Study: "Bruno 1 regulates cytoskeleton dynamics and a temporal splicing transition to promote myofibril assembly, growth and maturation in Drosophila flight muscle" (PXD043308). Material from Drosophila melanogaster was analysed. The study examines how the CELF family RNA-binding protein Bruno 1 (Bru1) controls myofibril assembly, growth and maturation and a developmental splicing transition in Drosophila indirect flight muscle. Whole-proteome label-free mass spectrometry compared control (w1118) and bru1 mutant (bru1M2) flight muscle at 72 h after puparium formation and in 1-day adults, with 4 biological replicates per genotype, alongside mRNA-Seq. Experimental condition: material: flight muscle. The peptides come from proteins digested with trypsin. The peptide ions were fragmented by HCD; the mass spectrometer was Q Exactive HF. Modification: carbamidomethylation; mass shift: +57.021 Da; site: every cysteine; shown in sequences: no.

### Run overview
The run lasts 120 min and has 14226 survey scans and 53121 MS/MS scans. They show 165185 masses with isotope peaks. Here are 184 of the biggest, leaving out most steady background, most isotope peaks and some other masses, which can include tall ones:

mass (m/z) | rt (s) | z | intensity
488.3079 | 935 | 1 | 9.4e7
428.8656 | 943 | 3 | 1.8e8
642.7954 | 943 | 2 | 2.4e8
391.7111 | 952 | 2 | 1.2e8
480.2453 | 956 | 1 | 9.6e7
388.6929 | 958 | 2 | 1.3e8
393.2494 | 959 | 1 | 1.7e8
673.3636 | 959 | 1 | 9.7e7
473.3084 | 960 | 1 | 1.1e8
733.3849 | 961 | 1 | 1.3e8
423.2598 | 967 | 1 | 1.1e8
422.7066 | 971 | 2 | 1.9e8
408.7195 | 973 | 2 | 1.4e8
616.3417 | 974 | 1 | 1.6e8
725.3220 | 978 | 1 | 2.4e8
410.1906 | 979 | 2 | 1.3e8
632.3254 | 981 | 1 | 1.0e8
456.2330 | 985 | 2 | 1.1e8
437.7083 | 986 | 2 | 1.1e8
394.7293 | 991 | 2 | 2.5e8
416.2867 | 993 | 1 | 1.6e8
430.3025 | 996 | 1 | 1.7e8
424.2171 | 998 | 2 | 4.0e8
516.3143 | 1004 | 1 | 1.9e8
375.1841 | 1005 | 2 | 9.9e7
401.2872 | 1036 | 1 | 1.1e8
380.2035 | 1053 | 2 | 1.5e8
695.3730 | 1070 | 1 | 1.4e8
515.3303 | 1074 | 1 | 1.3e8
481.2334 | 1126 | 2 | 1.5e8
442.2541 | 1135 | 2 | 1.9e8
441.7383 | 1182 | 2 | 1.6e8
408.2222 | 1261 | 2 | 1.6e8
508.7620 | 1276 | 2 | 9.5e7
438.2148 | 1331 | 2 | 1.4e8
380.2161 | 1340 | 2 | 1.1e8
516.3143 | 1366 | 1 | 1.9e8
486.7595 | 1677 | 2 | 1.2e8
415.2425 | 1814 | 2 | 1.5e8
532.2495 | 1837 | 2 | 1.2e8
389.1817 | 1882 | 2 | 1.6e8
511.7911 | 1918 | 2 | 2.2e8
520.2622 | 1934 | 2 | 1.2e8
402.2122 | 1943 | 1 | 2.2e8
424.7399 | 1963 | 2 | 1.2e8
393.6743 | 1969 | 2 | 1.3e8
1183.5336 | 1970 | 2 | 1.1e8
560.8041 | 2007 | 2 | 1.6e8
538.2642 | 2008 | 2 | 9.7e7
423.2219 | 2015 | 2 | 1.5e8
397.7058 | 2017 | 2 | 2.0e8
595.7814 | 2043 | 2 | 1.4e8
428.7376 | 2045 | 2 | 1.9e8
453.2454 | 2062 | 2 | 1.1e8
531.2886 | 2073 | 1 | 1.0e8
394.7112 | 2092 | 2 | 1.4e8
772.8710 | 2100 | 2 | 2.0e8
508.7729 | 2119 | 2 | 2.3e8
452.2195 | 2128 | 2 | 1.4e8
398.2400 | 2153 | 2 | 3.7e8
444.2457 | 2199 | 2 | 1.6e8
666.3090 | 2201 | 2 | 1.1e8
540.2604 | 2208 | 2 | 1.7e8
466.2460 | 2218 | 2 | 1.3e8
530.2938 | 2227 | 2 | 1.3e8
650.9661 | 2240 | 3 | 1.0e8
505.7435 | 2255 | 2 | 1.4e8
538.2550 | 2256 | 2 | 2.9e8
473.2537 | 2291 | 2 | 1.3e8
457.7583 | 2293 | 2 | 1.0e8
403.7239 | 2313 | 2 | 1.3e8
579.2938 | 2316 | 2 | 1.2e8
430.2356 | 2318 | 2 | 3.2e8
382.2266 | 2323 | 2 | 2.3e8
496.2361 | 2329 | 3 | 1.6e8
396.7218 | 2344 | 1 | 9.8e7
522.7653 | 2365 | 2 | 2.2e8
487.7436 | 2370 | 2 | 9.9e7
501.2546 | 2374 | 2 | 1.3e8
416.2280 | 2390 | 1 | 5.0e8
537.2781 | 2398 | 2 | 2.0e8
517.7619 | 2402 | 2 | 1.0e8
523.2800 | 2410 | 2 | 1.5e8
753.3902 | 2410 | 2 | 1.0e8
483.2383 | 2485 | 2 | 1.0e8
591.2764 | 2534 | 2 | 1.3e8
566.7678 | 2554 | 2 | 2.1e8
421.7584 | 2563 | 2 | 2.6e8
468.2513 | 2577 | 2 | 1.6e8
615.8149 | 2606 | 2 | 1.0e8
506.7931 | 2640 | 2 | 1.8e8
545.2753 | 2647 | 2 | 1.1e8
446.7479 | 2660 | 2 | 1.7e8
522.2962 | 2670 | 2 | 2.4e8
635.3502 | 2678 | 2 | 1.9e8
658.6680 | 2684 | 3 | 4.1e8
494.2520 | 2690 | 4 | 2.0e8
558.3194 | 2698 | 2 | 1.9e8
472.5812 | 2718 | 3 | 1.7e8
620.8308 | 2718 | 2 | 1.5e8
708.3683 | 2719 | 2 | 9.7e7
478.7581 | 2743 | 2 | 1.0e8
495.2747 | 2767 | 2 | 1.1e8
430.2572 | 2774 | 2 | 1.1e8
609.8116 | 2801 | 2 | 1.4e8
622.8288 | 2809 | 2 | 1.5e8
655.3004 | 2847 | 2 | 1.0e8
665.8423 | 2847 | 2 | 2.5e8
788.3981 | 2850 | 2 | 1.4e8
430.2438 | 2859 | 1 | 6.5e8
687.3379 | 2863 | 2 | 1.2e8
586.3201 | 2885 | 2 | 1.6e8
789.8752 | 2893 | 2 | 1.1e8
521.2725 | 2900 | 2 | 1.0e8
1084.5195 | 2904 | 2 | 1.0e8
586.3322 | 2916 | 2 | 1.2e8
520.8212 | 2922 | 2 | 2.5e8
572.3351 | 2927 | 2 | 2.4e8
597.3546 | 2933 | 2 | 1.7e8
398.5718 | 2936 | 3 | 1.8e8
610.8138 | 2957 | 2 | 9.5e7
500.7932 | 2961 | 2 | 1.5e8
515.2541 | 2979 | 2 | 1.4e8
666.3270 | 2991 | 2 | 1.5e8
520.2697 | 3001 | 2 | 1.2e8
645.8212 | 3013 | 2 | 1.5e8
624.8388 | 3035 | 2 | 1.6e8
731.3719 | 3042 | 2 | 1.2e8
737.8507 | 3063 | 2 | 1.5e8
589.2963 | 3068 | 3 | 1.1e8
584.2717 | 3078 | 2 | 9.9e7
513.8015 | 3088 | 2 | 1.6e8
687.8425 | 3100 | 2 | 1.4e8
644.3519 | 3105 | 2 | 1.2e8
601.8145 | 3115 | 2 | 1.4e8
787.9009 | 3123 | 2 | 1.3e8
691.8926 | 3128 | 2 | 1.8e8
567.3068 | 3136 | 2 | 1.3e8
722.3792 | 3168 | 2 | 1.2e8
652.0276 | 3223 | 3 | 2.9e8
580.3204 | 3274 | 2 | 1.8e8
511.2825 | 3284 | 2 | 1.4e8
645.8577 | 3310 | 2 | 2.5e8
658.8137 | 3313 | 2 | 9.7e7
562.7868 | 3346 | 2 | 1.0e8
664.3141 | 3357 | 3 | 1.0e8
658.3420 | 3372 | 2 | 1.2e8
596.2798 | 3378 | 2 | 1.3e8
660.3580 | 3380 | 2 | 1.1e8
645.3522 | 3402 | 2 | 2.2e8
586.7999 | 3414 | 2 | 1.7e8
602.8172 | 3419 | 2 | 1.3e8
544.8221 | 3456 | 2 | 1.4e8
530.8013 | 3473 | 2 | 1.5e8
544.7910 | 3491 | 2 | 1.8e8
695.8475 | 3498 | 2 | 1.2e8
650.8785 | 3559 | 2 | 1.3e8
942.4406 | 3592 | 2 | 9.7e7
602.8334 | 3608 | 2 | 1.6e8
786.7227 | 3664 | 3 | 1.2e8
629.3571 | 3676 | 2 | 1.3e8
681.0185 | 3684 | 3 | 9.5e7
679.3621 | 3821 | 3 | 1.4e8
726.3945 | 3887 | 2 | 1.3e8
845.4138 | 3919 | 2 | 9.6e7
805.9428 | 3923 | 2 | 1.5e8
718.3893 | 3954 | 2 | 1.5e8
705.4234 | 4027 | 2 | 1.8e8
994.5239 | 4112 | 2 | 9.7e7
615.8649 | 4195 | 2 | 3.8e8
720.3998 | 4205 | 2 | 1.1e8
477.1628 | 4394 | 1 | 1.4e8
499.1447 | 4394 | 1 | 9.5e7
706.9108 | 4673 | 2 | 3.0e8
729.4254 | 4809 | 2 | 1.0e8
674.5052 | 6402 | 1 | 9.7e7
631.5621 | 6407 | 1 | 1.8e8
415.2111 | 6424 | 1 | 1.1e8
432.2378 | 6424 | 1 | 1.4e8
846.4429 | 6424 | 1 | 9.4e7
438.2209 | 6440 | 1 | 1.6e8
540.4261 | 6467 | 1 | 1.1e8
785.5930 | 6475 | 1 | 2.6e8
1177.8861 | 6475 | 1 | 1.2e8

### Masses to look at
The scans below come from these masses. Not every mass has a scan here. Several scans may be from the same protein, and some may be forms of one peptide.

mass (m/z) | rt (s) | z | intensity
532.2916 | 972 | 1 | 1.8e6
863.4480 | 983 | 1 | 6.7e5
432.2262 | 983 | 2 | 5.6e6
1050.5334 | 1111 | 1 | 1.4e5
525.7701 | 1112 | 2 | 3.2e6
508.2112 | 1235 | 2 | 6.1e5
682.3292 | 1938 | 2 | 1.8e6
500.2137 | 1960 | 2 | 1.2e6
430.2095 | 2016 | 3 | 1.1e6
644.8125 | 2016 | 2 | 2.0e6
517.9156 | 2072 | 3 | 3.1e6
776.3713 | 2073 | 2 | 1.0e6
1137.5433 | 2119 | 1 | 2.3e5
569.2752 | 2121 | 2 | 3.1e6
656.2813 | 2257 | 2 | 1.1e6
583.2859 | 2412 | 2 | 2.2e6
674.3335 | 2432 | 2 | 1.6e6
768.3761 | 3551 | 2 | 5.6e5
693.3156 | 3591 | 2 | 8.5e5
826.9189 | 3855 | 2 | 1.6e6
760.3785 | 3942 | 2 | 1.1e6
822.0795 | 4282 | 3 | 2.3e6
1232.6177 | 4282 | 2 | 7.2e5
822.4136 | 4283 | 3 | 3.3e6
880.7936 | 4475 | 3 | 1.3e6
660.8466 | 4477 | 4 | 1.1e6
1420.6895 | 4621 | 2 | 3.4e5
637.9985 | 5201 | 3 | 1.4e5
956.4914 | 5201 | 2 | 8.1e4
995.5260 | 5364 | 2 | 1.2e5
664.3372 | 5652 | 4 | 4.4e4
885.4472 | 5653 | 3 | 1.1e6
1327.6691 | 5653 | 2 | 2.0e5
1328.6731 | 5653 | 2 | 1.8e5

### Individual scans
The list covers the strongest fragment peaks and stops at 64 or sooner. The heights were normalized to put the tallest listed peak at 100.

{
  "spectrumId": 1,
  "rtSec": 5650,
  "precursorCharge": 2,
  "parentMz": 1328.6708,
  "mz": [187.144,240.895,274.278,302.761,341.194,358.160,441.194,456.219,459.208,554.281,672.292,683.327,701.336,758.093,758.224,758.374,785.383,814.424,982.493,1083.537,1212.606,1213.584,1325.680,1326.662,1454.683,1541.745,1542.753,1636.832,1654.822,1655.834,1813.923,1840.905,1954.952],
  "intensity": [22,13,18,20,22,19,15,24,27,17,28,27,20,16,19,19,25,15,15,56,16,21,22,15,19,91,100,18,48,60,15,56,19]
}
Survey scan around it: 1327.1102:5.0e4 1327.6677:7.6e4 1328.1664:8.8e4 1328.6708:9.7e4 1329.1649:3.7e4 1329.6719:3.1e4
Labelled peaks: 187.144 [a2]; 341.194 [y3]; 358.160 [IED internal]; 441.194 [b4-H2O]; 456.219 [y4]; 459.208 [b4]; 554.281 [b5-H2O]; 672.292 [y6]; 683.327 [b6-H2O]; 701.336 [b6]; 785.383 [y7]; 814.424 [b7]; 982.493 [b8-H2O]; 1083.537 [y10]; 1212.606 [y11]; 1325.680 [y12]; 1541.745 [y14]; 1542.753 [y14 13C]; 1636.832 [y15-H2O]; 1654.822 [y15]; 1655.834 [y15 13C]; 1840.905 [y16]
Possible peptides:
1. TIEDIELWLSEIEGQLLSEDHGK via the M+2 peak (0.99)

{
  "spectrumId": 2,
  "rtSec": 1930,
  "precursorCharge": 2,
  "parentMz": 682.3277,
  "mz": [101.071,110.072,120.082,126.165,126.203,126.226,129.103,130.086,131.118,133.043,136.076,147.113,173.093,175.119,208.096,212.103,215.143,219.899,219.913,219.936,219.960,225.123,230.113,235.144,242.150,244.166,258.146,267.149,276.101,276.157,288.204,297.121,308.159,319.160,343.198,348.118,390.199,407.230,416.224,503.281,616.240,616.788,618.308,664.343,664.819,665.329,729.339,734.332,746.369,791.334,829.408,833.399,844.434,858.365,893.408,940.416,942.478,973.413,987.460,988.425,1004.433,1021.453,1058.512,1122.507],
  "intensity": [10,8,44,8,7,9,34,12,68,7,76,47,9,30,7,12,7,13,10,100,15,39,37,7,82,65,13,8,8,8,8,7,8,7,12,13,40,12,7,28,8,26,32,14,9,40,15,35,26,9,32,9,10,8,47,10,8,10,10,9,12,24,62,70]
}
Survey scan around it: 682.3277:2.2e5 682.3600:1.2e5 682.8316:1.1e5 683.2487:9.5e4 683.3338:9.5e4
Labelled peaks: 101.071 [imm. Q]; 129.103 [y1-H2O]; 130.086 [y1-NH3]; 147.113 [y1]; 225.123 [b2-NH3]; 242.150 [b2]; 258.146 [y2-H2O]; 276.157 [y2]; 343.198 [b3]; 390.199 [y3]; 503.281 [y4]; 616.788 [y10-H2O++]; 618.308 [y5]; 729.339 [y6-NH3]; 746.369 [y6]; 829.408 [y7-CH4SO]; 893.408 [y7]; 1004.433 [y8-NH3]; 1021.453 [y8]; 1058.512 [y9-CH4SO]; 1122.507 [y9]
Possible peptides:
1. IQTQM(+15.99)QDLNEK (0.99)

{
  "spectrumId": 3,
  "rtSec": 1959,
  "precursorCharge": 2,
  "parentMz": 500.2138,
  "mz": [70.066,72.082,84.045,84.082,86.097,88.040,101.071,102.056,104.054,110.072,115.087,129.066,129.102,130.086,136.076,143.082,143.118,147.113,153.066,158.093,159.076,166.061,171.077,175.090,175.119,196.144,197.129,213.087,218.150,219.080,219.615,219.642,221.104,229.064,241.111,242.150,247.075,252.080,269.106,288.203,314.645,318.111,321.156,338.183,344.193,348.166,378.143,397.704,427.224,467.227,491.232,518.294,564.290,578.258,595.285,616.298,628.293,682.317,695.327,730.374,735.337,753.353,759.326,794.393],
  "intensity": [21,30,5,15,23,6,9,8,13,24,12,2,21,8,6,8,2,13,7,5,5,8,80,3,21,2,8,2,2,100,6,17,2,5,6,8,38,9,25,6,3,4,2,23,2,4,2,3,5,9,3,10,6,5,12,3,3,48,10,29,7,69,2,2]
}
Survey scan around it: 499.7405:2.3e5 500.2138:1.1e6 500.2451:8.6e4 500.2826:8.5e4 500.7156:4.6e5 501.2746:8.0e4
Labelled peaks: 84.045 [imm. E-H2O]; 88.040 [a1]; 101.071 [imm. Q]; 102.056 [imm. E]; 104.054 [imm. M]; 136.076 [imm. Y]; 158.093 [y1-NH3]; 159.076 [AS internal]; 175.119 [y1]; 219.080 [a2]; 229.064 [b2-H2O]; 247.075 [b2]; 318.111 [b3]; 321.156 [y2-NH3]; 338.183 [y2]; 467.227 [y3]; 578.258 [y4-NH3]; 595.285 [y4]; 682.317 [y5]; 735.337 [y6-H2O]; 753.353 [y6]
Possible peptides:
1. DMASQEYR (0.99)

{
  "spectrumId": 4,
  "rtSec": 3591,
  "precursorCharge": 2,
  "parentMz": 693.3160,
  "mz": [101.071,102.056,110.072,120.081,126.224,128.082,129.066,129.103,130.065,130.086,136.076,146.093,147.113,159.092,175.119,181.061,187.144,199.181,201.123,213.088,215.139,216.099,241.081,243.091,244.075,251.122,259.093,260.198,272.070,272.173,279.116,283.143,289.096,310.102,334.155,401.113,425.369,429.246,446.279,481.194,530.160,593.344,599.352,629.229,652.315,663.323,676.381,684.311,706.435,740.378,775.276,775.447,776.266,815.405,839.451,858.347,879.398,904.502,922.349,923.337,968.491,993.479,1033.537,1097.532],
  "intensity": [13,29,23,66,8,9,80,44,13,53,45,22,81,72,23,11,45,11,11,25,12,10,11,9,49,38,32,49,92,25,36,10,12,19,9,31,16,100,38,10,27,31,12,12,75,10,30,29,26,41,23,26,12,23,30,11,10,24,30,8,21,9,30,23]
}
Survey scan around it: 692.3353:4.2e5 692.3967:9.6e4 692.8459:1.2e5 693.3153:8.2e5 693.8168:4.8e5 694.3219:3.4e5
Labelled peaks: 101.071 [a1]; 102.056 [imm. E]; 120.081 [imm. F]; 129.103 [y1-H2O]; 130.086 [y1-NH3]; 147.113 [y1]; 159.092 [imm. W]; 241.081 [EE-H2O internal]; 259.093 [EE internal]; 260.198 [y2]; 272.070 [b2-NH3]; 289.096 [b2]; 334.155 [FW internal]; 401.113 [b3-NH3]; 429.246 [y3-NH3]; 446.279 [y3]; 481.194 [M(+15.99)FW internal]; 530.160 [b4-NH3]; 593.344 [y4]; 629.229 [b5-NH3]; 676.381 [y5-CH4SO]; 684.311 [prec-H2O++]; 740.378 [y5]; 775.276 [b6-H2O]; 775.447 [y6-CH4SO]; 776.266 [b6-NH3]; 839.451 [y6]; 922.349 [b7-H2O]; 923.337 [b7-NH3]; 968.491 [y7]; 1033.537 [y8-CH4SO]; 1097.532 [y8]
Possible peptides:
1. QCEEVM(+15.99)FWIK (0.99)

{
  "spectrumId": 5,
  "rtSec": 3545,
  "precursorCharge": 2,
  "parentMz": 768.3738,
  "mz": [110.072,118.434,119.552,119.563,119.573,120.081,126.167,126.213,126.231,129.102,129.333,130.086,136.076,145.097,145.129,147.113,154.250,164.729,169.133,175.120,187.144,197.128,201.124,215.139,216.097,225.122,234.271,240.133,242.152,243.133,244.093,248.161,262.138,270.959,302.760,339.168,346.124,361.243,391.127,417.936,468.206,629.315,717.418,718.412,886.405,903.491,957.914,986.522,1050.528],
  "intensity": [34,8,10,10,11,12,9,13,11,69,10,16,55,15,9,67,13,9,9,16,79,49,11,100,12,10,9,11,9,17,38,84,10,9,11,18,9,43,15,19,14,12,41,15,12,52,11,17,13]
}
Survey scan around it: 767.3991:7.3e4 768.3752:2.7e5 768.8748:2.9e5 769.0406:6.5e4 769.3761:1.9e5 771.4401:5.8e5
Labelled peaks: 129.102 [y1-H2O]; 130.086 [y1-NH3]; 147.113 [y1]; 215.139 [a2]; 216.097 [NE-CO internal]; 225.122 [b2-H2O]; 242.152 [QI internal]; 243.133 [b2]; 244.093 [NE internal]; 248.161 [y2]; 339.168 [b3-H2O]; 361.243 [y3]; 391.127 [NEM(+15.99) internal]; 468.206 [b4-H2O]; 717.418 [y6]; 903.491 [y7]; 1050.528 [y8]
Possible peptides:
1. EINEM(+15.99)WDQIITK (0.99)

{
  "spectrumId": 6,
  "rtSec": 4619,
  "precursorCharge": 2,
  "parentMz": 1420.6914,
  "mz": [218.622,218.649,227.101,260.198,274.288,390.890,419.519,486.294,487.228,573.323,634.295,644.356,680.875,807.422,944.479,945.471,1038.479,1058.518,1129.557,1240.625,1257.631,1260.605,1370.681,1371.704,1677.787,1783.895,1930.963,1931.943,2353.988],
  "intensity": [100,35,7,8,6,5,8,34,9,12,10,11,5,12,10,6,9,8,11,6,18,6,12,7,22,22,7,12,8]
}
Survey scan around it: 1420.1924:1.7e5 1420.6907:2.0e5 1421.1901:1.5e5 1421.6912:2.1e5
Labelled peaks: 227.101 [PE internal]; 260.198 [y2]; 486.294 [y4]; 487.228 [b6-H2O]; 573.323 [y5]; 634.295 [b7-H2O]; 644.356 [y6]; 807.422 [y7]; 944.479 [y8]; 1038.479 [b10-H2O]; 1058.518 [y9]; 1129.557 [y10]; 1257.631 [y11]; 1370.681 [y12]; 1783.895 [y16]; 1930.963 [y17]
Possible peptides:
1. AGTFGAFEQFGNELLQANHYASPEIK via the M+1 peak (0.90)

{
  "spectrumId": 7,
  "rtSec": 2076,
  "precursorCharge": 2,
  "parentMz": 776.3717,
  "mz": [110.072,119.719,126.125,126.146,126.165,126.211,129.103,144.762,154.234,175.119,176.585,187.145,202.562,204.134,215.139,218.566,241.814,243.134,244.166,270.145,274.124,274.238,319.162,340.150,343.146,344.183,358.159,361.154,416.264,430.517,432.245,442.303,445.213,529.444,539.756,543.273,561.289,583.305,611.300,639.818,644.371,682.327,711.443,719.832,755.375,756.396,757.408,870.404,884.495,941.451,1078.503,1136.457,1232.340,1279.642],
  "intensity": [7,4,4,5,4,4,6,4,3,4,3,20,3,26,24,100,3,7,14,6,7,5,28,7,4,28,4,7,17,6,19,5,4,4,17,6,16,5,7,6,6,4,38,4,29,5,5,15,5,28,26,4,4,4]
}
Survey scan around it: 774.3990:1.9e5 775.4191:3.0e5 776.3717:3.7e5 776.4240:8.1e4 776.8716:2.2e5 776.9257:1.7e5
Labelled peaks: 110.072 [imm. H]; 175.119 [y1]; 274.124 [b2]; 343.146 [b3-H2O]; 361.154 [b3]; 416.264 [y3]; 539.756 [y9++]; 583.305 [a5]; 611.300 [b5]; 639.818 [y11++]; 682.327 [b6]; 719.832 [y12++]; 755.375 [y6]; 870.404 [y7]; 941.451 [y8]; 1078.503 [y9]; 1136.457 [b10]
Possible peptides:
1. LCSIHADHSDQIR (0.99)

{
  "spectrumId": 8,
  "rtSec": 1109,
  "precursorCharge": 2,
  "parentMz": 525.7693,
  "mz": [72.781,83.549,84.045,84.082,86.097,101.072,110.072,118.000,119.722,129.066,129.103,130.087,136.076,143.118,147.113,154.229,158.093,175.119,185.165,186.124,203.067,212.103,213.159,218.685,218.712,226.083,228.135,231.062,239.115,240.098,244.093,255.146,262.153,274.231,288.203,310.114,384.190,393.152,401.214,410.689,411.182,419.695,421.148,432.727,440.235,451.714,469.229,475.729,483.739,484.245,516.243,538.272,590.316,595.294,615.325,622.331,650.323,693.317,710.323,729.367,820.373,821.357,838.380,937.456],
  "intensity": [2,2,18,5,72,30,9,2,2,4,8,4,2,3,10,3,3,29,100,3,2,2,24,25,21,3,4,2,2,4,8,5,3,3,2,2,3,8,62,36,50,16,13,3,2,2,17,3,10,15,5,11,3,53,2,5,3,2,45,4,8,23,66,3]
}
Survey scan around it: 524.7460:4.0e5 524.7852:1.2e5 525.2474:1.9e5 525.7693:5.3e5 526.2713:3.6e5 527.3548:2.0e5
Labelled peaks: 84.045 [imm. E-H2O]; 86.097 [imm. L/I]; 101.072 [imm. Q]; 110.072 [imm. H]; 158.093 [y1-NH3]; 175.119 [y1]; 185.165 [a2]; 213.159 [b2]; 228.135 [VQ internal]; 244.093 [QD internal]; 310.114 [DGH internal]; 384.190 [y3-NH3]; 401.214 [y3]; 410.689 [y7-H2O++]; 411.182 [y7-NH3++]; 419.695 [y7++]; 469.229 [y8++]; 538.272 [y4]; 595.294 [y5]; 622.331 [a6]; 650.323 [b6]; 710.323 [y6]; 729.367 [b7-H2O]; 820.373 [y7-H2O]; 821.357 [y7-NH3]; 838.380 [y7]; 937.456 [y8]
Possible peptides:
1. LVQDGHPER (0.99)

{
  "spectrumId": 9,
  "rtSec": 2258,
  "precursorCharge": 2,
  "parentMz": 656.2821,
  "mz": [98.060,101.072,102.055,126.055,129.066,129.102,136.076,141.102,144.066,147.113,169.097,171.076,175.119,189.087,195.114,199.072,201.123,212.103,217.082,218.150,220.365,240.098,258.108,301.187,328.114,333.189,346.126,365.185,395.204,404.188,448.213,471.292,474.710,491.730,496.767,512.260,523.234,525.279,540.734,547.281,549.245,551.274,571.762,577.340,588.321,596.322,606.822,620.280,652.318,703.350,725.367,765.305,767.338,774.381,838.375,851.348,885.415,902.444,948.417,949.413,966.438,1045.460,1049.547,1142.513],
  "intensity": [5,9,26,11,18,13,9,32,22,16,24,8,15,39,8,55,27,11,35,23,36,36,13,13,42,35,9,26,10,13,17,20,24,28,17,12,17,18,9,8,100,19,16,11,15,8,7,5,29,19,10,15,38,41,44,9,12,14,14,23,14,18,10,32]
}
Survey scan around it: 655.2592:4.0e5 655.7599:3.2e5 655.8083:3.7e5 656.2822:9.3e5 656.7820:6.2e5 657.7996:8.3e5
Labelled peaks: 101.072 [imm. Q]; 102.055 [imm. E]; 129.102 [y1-H2O]; 147.113 [y1]; 189.087 [a2]; 199.072 [b2-H2O]; 201.123 [y2-NH3]; 217.082 [b2]; 218.150 [y2]; 301.187 [y3-CH4SO]; 328.114 [b3-H2O]; 346.126 [b3]; 365.185 [y3]; 474.710 [y8-H2O++]; 551.274 [y4]; 652.318 [y5]; 767.338 [y6]; 774.381 [y7-CH4SO]; 838.375 [y7]; 902.444 [y8-CH4SO]; 948.417 [y8-H2O]; 949.413 [y8-NH3]; 966.438 [y8]
Possible peptides:
1. DTEQADTWM(+15.99)AK (0.99)

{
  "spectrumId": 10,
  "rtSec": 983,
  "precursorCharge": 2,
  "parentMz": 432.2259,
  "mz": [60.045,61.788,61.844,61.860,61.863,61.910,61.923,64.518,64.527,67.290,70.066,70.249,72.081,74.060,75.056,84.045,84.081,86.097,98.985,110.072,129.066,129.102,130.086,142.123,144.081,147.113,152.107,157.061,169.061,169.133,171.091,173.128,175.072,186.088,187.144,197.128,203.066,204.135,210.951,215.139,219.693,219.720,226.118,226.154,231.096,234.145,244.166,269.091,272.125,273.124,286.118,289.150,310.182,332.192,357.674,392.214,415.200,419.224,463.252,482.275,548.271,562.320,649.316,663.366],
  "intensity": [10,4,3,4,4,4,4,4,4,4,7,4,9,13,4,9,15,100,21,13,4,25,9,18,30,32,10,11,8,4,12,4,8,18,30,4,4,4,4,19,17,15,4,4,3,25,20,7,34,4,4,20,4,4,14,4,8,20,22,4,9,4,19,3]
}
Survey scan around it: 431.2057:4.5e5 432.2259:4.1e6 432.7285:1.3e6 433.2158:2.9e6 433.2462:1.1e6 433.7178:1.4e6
Labelled peaks: 60.045 [imm. S]; 74.060 [imm. T]; 84.045 [imm. E-H2O]; 84.081 [imm. K-NH3]; 86.097 [imm. L/I]; 129.102 [y1-H2O]; 130.086 [y1-NH3]; 147.113 [y1]; 187.144 [a2]; 197.128 [b2-H2O]; 215.139 [b2]; 332.192 [y3]; 419.224 [y4]; 548.271 [y5]; 649.316 [y6]
Possible peptides:
1. LTTESGQK (0.99)
Probable second peptide in the scan: SDTVASTGK [z=2] - 203.066 [b2]; 204.135 [y2]; 392.214 [y4]; 463.252 [y5]; 562.320 [y6]; 663.366 [y7]

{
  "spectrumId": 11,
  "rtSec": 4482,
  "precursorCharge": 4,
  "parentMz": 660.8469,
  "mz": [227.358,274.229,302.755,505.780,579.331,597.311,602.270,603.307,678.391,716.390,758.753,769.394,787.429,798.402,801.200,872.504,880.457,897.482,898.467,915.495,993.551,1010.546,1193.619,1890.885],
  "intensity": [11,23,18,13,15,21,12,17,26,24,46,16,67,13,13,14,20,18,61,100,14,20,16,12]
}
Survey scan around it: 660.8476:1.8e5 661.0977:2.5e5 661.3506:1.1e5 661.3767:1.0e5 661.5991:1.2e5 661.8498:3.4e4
Labelled peaks: 505.780 [y9-H2O++]; 579.331 [b5]; 597.311 [b11++]; 603.307 [y5]; 678.391 [b6]; 716.390 [y6]; 787.429 [y7]; 798.402 [b15-NH3++]; 880.457 [b8]; 897.482 [y8-H2O]; 898.467 [y8-NH3]; 915.495 [y8]; 993.551 [b9]; 1010.546 [y9-H2O]; 1193.619 [b11]
Possible peptides:
1. KHEALVSDLEAFGNTIQALQEQAK (0.90)

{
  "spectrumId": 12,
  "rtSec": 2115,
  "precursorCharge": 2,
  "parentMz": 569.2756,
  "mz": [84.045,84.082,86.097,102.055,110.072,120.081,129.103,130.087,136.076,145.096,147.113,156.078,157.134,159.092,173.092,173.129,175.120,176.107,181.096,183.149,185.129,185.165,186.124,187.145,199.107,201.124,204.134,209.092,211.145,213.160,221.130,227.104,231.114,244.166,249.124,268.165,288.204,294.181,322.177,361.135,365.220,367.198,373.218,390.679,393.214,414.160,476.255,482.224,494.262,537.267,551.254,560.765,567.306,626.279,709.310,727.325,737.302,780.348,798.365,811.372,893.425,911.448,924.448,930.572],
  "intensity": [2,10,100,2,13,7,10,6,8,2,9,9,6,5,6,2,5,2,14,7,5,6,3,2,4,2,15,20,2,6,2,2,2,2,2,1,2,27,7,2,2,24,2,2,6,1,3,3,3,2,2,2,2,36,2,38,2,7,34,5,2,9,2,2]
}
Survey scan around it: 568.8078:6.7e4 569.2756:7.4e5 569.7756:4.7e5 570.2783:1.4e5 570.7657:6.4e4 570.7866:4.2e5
Labelled peaks: 84.045 [imm. E-H2O]; 84.082 [imm. K-NH3]; 86.097 [imm. L/I]; 102.055 [a1]; 129.103 [y1-H2O]; 130.087 [y1-NH3]; 136.076 [imm. Y]; 145.096 [AT-CO internal]; 147.113 [y1]; 157.134 [IA-CO internal]; 173.092 [AT internal]; 183.149 [PI-CO internal]; 185.129 [IA internal]; 186.124 [y2-H2O]; 199.107 [a2]; 204.134 [y2]; 209.092 [b2-H2O]; 211.145 [PI internal]; 227.104 [b2]; 322.177 [b3-H2O]; 361.135 [TGSD internal]; 367.198 [y3]; 390.679 [y8-H2O++]; 393.214 [b4-H2O]; 482.224 [y4]; 494.262 [b5-H2O]; 560.765 [prec-NH3++]; 626.279 [y6]; 709.310 [y7-H2O]; 727.325 [y7]; 780.348 [y8-H2O]; 798.365 [y8]; 911.448 [y9]
Possible peptides:
1. EPIATGSDYGK (0.99)

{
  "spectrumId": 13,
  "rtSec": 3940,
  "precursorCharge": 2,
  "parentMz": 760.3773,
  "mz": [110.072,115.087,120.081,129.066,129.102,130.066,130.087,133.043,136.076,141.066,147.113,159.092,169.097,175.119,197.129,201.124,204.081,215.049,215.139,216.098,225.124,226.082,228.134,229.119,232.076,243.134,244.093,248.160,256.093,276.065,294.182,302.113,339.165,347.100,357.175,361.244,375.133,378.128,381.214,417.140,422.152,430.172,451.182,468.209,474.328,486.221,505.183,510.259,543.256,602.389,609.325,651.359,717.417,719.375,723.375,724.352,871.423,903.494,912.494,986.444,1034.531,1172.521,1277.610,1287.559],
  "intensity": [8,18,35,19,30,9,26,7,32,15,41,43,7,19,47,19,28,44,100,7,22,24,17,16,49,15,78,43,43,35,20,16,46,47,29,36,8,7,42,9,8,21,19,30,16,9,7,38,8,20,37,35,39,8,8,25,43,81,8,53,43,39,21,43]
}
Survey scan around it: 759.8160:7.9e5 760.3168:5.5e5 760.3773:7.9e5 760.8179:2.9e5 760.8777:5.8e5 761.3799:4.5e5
Relative to scan 5, this peptide measures about 15.99 Da lighter. Shared peaks include that scan's b2, y1, y2, y3, y6 and y7. Shifted by that mass: that scan's y8 to 1034.531.
Labelled peaks: 129.102 [y1-H2O]; 130.087 [y1-NH3]; 147.113 [y1]; 159.092 [imm. W]; 215.139 [a2]; 225.124 [b2-H2O]; 243.134 [b2]; 248.160 [y2]; 339.165 [b3-H2O]; 357.175 [b3]; 361.244 [y3]; 375.133 [NEM internal]; 430.172 [WDQ internal]; 468.209 [b4-H2O]; 474.328 [y4]; 486.221 [b4]; 543.256 [WDQI internal]; 602.389 [y5]; 717.417 [y6]; 903.494 [y7]; 1034.531 [y8]; 1277.610 [y10]
Possible peptides:
1. EINEMWDQIITK (0.99)
Probable second peptide in the scan: ACDWDFDVESFK [z=2] - 232.076 [b2]; 294.182 [y2]; 347.100 [b3]; 381.214 [y3]; 510.259 [y4]; 609.325 [y5]; 724.352 [y6]; 871.423 [y7]; 986.444 [y8]; 1172.521 [y9]; 1287.559 [y10]

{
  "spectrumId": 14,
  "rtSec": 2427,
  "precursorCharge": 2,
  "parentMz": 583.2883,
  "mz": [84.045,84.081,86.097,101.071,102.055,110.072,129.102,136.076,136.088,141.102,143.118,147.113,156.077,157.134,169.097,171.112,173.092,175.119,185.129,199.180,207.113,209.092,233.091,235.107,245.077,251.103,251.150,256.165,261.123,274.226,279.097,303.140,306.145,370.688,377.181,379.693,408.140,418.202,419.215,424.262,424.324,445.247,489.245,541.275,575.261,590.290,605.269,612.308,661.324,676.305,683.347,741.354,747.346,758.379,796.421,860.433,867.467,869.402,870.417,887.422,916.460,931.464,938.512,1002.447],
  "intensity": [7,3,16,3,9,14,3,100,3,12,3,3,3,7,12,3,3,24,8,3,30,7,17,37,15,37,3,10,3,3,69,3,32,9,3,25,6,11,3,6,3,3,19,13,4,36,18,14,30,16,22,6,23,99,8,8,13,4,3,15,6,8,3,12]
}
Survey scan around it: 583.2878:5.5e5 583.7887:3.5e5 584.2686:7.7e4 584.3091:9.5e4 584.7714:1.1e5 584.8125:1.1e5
Labelled peaks: 84.045 [imm. E-H2O]; 86.097 [imm. L/I]; 102.055 [imm. E]; 136.076 [imm. Y]; 175.119 [y1]; 207.113 [a2]; 235.107 [b2]; 256.165 [AAL internal]; 303.140 [y5++]; 306.145 [b3]; 541.275 [y5-CH4SO]; 605.269 [y5]; 612.308 [y6-CH4SO]; 676.305 [y6]; 683.347 [y7-CH4SO]; 747.346 [y7]; 860.433 [y8]; 867.467 [y9-CH4SO]; 931.464 [y9]
Possible peptides:
1. YAALAAPM(+15.99)GER (0.99)

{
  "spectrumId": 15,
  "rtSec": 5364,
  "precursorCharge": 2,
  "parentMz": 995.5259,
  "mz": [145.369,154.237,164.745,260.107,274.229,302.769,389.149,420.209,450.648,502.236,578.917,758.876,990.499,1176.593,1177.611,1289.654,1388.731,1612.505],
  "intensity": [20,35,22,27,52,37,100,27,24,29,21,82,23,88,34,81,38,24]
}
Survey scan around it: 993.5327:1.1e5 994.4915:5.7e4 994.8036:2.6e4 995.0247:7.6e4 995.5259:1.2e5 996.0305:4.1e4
Labelled peaks: 260.107 [b2]; 389.149 [b3]; 420.209 [y4]; 502.236 [b4]; 990.499 [y9]; 1176.593 [y10]; 1289.654 [y11]; 1388.731 [y12]
Possible peptides:
1. MQEIVVLWETLVQASDK via the M+1 peak (0.99)

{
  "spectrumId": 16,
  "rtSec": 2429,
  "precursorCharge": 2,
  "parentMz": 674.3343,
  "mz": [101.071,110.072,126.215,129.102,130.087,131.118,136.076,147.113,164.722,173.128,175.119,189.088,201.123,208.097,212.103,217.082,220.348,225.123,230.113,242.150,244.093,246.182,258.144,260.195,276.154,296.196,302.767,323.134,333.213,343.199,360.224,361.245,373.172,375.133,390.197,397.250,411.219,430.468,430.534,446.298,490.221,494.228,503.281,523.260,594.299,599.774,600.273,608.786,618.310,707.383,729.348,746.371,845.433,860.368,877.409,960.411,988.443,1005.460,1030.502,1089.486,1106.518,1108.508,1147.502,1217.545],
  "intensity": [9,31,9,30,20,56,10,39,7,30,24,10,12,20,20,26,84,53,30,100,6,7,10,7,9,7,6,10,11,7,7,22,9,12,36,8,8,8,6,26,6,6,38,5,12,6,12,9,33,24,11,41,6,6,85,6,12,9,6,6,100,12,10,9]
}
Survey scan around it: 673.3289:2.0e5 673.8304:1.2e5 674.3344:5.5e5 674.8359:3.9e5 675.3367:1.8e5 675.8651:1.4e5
Compared with scan 2, the neutral mass is about 15.99 Da lighter. Shared peaks include scan 2's b2, b3, y1, y2, y3, y4, y5 and y6. Shifted by that mass: scan 2's y7 to 877.409, y8 to 1005.460, y9 to 1106.518.
Labelled peaks: 101.071 [imm. Q]; 129.102 [y1-H2O]; 130.087 [y1-NH3]; 147.113 [y1]; 212.103 [QT-H2O internal]; 225.123 [b2-NH3]; 230.113 [QT internal]; 242.150 [b2]; 244.093 [QD internal]; 258.144 [y2-H2O]; 276.154 [y2]; 343.199 [b3]; 373.172 [y3-NH3]; 375.133 [MQD internal]; 390.197 [y3]; 494.228 [y8-H2O++]; 503.281 [y4]; 608.786 [y10-H2O++]; 618.310 [y5]; 729.348 [y6-NH3]; 746.371 [y6]; 860.368 [y7-NH3]; 877.409 [y7]; 988.443 [y8-NH3]; 1005.460 [y8]; 1089.486 [y9-NH3]; 1106.518 [y9]; 1217.545 [y10-NH3]
Possible peptides:
1. IQTQMQDLNEK (0.99)

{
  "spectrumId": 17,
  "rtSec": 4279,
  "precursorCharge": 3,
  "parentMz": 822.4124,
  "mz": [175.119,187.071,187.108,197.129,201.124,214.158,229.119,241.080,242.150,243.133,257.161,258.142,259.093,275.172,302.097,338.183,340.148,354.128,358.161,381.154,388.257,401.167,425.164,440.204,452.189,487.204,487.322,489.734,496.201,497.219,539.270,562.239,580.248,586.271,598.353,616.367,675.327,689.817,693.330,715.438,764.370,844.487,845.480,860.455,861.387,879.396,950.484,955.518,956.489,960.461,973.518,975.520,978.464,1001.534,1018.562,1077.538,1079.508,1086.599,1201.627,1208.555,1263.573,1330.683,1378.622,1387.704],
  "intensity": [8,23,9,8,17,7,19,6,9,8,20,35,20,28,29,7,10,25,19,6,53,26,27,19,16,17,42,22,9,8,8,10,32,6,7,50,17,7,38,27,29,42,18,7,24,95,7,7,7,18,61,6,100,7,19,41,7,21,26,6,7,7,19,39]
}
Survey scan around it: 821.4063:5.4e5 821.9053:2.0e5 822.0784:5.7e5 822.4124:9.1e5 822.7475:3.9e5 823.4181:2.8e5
Labelled peaks: 187.071 [AD internal]; 201.124 [DL-CO internal]; 229.119 [DL internal]; 241.080 [EE-H2O internal]; 242.150 [QI internal]; 243.133 [LE internal]; 257.161 [y2-H2O]; 258.142 [y2-NH3]; 259.093 [EE internal]; 275.172 [y2]; 302.097 [GED internal]; 340.148 [EDL-H2O internal]; 358.161 [EDL internal]; 381.154 [b3]; 388.257 [y3]; 401.167 [VGED internal]; 440.204 [b8++]; 452.189 [b4]; 487.204 [EDLE internal]; 487.322 [y4]; 489.734 [b9++]; 539.270 [b10++]; 562.239 [b5-H2O]; 580.248 [b5]; 598.353 [y5-H2O]; 616.367 [y5]; 675.327 [b6-H2O]; 689.817 [b13++]; 693.330 [b6]; 715.438 [y6]; 764.370 [b7]; 844.487 [y7]; 861.387 [b8-H2O]; 879.396 [b8]; 955.518 [y8-H2O]; 956.489 [y8-NH3]; 960.461 [b9-H2O]; 973.518 [y8]; 978.464 [b9]; 1077.538 [b10]; 1086.599 [y9]; 1201.627 [y10]; 1263.573 [b12]; 1330.683 [y11]; 1378.622 [b13]; 1387.704 [y12]
Possible peptides:
1. ENHAQIADVVGEDLEEVEVLQK via the M+1 peak (0.99)

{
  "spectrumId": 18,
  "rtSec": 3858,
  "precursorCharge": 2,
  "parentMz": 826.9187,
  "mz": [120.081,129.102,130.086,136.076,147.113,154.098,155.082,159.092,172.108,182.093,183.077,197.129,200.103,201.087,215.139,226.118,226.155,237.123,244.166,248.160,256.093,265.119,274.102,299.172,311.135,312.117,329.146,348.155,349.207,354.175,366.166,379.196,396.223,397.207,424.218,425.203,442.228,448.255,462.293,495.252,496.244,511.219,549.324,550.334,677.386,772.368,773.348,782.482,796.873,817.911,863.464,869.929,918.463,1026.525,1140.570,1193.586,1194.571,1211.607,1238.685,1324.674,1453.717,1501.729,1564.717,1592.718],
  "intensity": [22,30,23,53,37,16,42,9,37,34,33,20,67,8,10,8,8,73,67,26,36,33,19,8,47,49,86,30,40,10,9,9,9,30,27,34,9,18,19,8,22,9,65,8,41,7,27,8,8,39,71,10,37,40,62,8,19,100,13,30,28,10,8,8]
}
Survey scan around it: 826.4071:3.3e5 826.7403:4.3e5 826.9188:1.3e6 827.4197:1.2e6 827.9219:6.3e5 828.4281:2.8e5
Labelled peaks: 129.102 [y1-H2O]; 130.086 [y1-NH3]; 136.076 [imm. Y]; 147.113 [y1]; 159.092 [imm. W]; 172.108 [a2]; 182.093 [b2-H2O]; 183.077 [b2-NH3]; 197.129 [LT-H2O internal]; 200.103 [b2]; 201.087 [AE internal]; 215.139 [LT internal]; 248.160 [y2]; 299.172 [IAN internal]; 311.135 [b3-H2O]; 312.117 [b3-NH3]; 329.146 [b3]; 349.207 [y3]; 424.218 [b4-H2O]; 425.203 [b4-NH3]; 442.228 [b4]; 462.293 [y4]; 495.252 [b5-H2O]; 496.244 [b5-NH3]; 549.324 [y5]; 677.386 [y6]; 772.368 [b7-H2O]; 773.348 [b7-NH3]; 817.911 [prec-H2O++]; 863.464 [y7]; 1026.525 [y8]; 1140.570 [y9]; 1193.586 [y10-H2O]; 1194.571 [y10-NH3]; 1211.607 [y10]; 1453.717 [y12]
Possible peptides:
1. QAEIANYWQSLTTK (0.99)

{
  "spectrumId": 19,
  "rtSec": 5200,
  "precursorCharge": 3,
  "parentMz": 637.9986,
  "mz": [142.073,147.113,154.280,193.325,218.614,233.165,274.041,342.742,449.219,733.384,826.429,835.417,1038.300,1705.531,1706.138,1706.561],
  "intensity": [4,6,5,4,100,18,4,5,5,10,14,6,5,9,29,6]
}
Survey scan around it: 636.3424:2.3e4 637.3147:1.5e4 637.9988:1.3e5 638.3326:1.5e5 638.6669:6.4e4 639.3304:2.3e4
Labelled peaks: 147.113 [y1]; 233.165 [a2]; 449.219 [y4]; 733.384 [y12++]; 826.429 [y14++]; 835.417 [y7]
Possible peptides:
1. FLADFRDLVSWINGMK (0.90)

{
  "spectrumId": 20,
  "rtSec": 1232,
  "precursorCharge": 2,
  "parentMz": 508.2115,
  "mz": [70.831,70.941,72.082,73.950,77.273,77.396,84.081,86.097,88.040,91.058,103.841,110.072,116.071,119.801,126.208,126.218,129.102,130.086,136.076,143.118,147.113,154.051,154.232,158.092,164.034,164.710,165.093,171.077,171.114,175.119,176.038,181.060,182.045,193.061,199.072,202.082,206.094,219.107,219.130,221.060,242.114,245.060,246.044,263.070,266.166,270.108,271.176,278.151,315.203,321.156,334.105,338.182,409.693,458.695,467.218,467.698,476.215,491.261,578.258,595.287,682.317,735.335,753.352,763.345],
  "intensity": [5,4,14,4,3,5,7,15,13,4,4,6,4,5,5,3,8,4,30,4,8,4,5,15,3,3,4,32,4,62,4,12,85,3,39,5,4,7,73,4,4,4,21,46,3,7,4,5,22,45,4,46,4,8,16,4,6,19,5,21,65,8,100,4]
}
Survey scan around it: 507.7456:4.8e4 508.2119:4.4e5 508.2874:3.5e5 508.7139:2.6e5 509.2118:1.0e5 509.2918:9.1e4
Against scan 3, the neutral mass is about 16.00 Da heavier. Recurring here: that scan's y1, y2, y4, y5 and y6. Moved by the same mass: that scan's b2 to 263.070, b3 to 334.105.
Labelled peaks: 88.040 [a1]; 136.076 [imm. Y]; 158.092 [y1-NH3]; 175.119 [y1]; 199.072 [b2-CH4SO]; 245.060 [b2-H2O]; 263.070 [b2]; 270.108 [b3-CH4SO]; 321.156 [y2-NH3]; 334.105 [b3]; 338.182 [y2]; 476.215 [prec-CH4SO++]; 578.258 [y4-NH3]; 595.287 [y4]; 682.317 [y5]; 735.335 [y6-H2O]; 753.352 [y6]
Possible peptides:
1. DM(+15.99)ASQEYR (0.99)

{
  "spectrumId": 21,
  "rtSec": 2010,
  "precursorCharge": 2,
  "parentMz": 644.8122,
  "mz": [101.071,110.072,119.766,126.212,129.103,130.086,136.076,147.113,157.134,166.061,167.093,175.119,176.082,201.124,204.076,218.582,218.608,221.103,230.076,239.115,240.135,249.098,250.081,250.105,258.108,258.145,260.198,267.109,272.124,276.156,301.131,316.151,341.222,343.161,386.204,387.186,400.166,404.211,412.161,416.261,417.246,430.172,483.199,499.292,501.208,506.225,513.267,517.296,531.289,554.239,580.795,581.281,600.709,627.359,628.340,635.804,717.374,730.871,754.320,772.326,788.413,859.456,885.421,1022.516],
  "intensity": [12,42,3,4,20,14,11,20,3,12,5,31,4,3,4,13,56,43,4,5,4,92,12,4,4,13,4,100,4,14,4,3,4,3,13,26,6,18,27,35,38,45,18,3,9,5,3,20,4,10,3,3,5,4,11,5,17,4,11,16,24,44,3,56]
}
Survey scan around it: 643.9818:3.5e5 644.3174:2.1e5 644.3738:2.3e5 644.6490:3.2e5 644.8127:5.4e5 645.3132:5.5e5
Labelled peaks: 101.071 [imm. Q]; 110.072 [imm. H]; 129.103 [y1-H2O]; 130.086 [y1-NH3]; 136.076 [imm. Y]; 147.113 [y1]; 239.115 [a2]; 249.098 [b2-H2O]; 258.108 [QE internal]; 258.145 [y2-H2O]; 267.109 [b2]; 272.124 [AAE internal]; 276.156 [y2]; 301.131 [HY internal]; 343.161 [AAAE internal]; 386.204 [y3-H2O]; 387.186 [y3-NH3]; 404.211 [y3]; 412.161 [b3-H2O]; 430.172 [b3]; 483.199 [b4-H2O]; 499.292 [y4-H2O]; 501.208 [b4]; 517.296 [y4]; 554.239 [b5-H2O]; 635.804 [prec-H2O++]; 717.374 [y6]; 754.320 [b7-H2O]; 772.326 [b7]; 788.413 [y7]; 859.456 [y8]; 885.421 [b8]; 1022.516 [y9]
Possible peptides:
1. EHYAAAEIQEK (0.99)

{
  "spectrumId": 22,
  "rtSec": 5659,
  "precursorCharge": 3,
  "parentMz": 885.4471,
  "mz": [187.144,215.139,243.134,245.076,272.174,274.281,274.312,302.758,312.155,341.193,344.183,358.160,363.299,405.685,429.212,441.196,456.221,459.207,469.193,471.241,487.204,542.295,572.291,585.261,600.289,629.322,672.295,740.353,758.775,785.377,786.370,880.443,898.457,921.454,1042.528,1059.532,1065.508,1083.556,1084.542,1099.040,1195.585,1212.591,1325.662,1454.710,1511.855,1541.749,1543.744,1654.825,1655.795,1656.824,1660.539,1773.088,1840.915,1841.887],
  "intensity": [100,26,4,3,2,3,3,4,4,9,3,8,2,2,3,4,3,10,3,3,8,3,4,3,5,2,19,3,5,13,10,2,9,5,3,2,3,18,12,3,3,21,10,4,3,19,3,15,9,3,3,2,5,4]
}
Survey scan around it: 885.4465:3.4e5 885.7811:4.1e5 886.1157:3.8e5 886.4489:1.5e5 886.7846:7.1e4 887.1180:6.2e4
Labelled peaks: 187.144 [a2]; 215.139 [b2]; 243.134 [IE internal]; 245.076 [ED internal]; 341.193 [y3]; 344.183 [b3]; 358.160 [IED internal]; 429.212 [ELW internal]; 441.196 [b4-H2O]; 456.221 [y4]; 459.207 [b4]; 471.241 [IEDI internal]; 487.204 [EDIE internal]; 542.295 [IELW internal]; 572.291 [b5]; 585.261 [y5]; 672.295 [y6]; 785.377 [y7]; 880.443 [y8-H2O]; 898.457 [y8]; 1083.556 [y10]; 1212.591 [y11]; 1325.662 [y12]; 1454.710 [y13]; 1541.749 [y14]; 1654.825 [y15]; 1840.915 [y16]
Possible peptides:
1. TIEDIELWLSEIEGQLLSEDHGK (0.99)

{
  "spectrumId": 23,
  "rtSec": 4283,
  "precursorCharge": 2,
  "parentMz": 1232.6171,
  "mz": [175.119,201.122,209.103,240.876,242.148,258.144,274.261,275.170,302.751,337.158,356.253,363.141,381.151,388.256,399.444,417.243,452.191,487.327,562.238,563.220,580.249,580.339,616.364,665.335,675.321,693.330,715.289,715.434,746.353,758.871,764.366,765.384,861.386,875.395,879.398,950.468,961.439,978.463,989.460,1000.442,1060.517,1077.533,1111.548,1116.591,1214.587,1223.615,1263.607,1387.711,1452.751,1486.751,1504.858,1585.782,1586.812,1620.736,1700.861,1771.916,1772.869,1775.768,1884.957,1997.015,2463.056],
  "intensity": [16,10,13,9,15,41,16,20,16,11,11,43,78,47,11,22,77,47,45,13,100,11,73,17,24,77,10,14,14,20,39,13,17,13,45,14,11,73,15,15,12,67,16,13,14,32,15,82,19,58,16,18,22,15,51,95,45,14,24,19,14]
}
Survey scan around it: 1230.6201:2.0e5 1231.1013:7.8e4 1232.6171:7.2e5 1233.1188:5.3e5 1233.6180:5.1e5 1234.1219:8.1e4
Labelled peaks: 209.103 [HA internal]; 242.148 [QI internal]; 258.144 [y2-NH3]; 275.170 [y2]; 363.141 [b3-H2O]; 381.151 [b3]; 388.256 [y3]; 452.191 [b4]; 487.327 [y4]; 562.238 [b5-H2O]; 563.220 [b5-NH3]; 580.249 [b5]; 616.364 [y5]; 665.335 [a6]; 675.321 [b6-H2O]; 693.330 [b6]; 715.434 [y6]; 746.353 [b14++]; 764.366 [b7]; 861.386 [b8-H2O]; 875.395 [b16++]; 879.398 [b8]; 950.468 [a9]; 961.439 [b9-NH3]; 978.463 [b9]; 989.460 [b18++]; 1060.517 [b10-NH3]; 1077.533 [b10]; 1223.615 [prec-H2O++]; 1263.607 [b12]; 1387.711 [y12]; 1486.751 [y13]; 1620.736 [b15]; 1700.861 [y15]; 1771.916 [y16]; 1884.957 [y17]
Possible peptides:
1. ENHAQIADVVGEDLEEVEVLQK (0.99)

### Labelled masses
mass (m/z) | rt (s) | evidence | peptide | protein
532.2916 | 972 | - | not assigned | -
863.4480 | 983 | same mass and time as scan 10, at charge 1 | LTTESGQK | alpha-Spec
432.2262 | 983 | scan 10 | LTTESGQK | alpha-Spec
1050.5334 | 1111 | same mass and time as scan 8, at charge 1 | LVQDGHPER | alpha-Spec
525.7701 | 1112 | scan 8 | LVQDGHPER | alpha-Spec
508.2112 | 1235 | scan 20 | DM(+15.99)ASQEYR | alpha-Spec
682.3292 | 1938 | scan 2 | IQTQM(+15.99)QDLNEK | alpha-Spec
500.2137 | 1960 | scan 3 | DMASQEYR | alpha-Spec
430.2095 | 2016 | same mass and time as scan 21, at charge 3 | EHYAAAEIQEK | alpha-Spec
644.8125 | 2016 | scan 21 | EHYAAAEIQEK | alpha-Spec
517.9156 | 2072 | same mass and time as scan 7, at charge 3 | LCSIHADHSDQIR | alpha-Spec
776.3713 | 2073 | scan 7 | LCSIHADHSDQIR | alpha-Spec
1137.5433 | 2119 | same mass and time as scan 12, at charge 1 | EPIATGSDYGK | alpha-Spec
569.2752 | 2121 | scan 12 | EPIATGSDYGK | alpha-Spec
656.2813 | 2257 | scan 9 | DTEQADTWM(+15.99)AK | alpha-Spec
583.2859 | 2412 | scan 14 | YAALAAPM(+15.99)GER | alpha-Spec
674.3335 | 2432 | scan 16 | IQTQMQDLNEK | alpha-Spec
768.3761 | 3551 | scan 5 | EINEM(+15.99)WDQIITK | alpha-Spec
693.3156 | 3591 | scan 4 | QCEEVM(+15.99)FWIK | alpha-Spec
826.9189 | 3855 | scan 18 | QAEIANYWQSLTTK | alpha-Spec
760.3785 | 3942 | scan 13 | EINEMWDQIITK | alpha-Spec
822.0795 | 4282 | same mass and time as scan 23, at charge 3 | ENHAQIADVVGEDLEEVEVLQK | alpha-Spec
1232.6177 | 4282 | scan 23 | ENHAQIADVVGEDLEEVEVLQK | alpha-Spec
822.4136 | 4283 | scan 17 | ENHAQIADVVGEDLEEVEVLQK via the M+1 peak | alpha-Spec
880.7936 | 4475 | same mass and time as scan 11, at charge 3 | KHEALVSDLEAFGNTIQALQEQAK | alpha-Spec
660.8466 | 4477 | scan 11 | KHEALVSDLEAFGNTIQALQEQAK | alpha-Spec
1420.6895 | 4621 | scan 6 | AGTFGAFEQFGNELLQANHYASPEIK via the M+1 peak | alpha-Spec
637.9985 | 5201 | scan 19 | FLADFRDLVSWINGMK | alpha-Spec
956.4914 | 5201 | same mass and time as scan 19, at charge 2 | FLADFRDLVSWINGMK | alpha-Spec
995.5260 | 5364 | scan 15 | MQEIVVLWETLVQASDK via the M+1 peak | alpha-Spec
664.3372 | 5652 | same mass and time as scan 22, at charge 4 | TIEDIELWLSEIEGQLLSEDHGK | alpha-Spec
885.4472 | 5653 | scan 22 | TIEDIELWLSEIEGQLLSEDHGK | alpha-Spec
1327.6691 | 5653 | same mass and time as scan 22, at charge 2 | TIEDIELWLSEIEGQLLSEDHGK | alpha-Spec
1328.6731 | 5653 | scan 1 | TIEDIELWLSEIEGQLLSEDHGK via the M+2 peak | alpha-Spec

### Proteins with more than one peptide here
- Scans 1, 2, 3, 4, 5, 6, 7, 8, 9, 10, 11, 12, 13, 14, 15, 16, 17, 18, 19, 20, 21, 22 and 23: 18 peptides of Spectrin alpha chain (alpha-Spec, P13395). These scans cover residues 160-169, 200-207, 218-226, 324-336, 339-352, 369-384, 422-429, 434-444, 478-488, 656-672, 689-711, 769-779, 913-923, 934-957, 1093-1114, 1152-1162, 1264-1275 and 1340-1365 of its 2415 residues.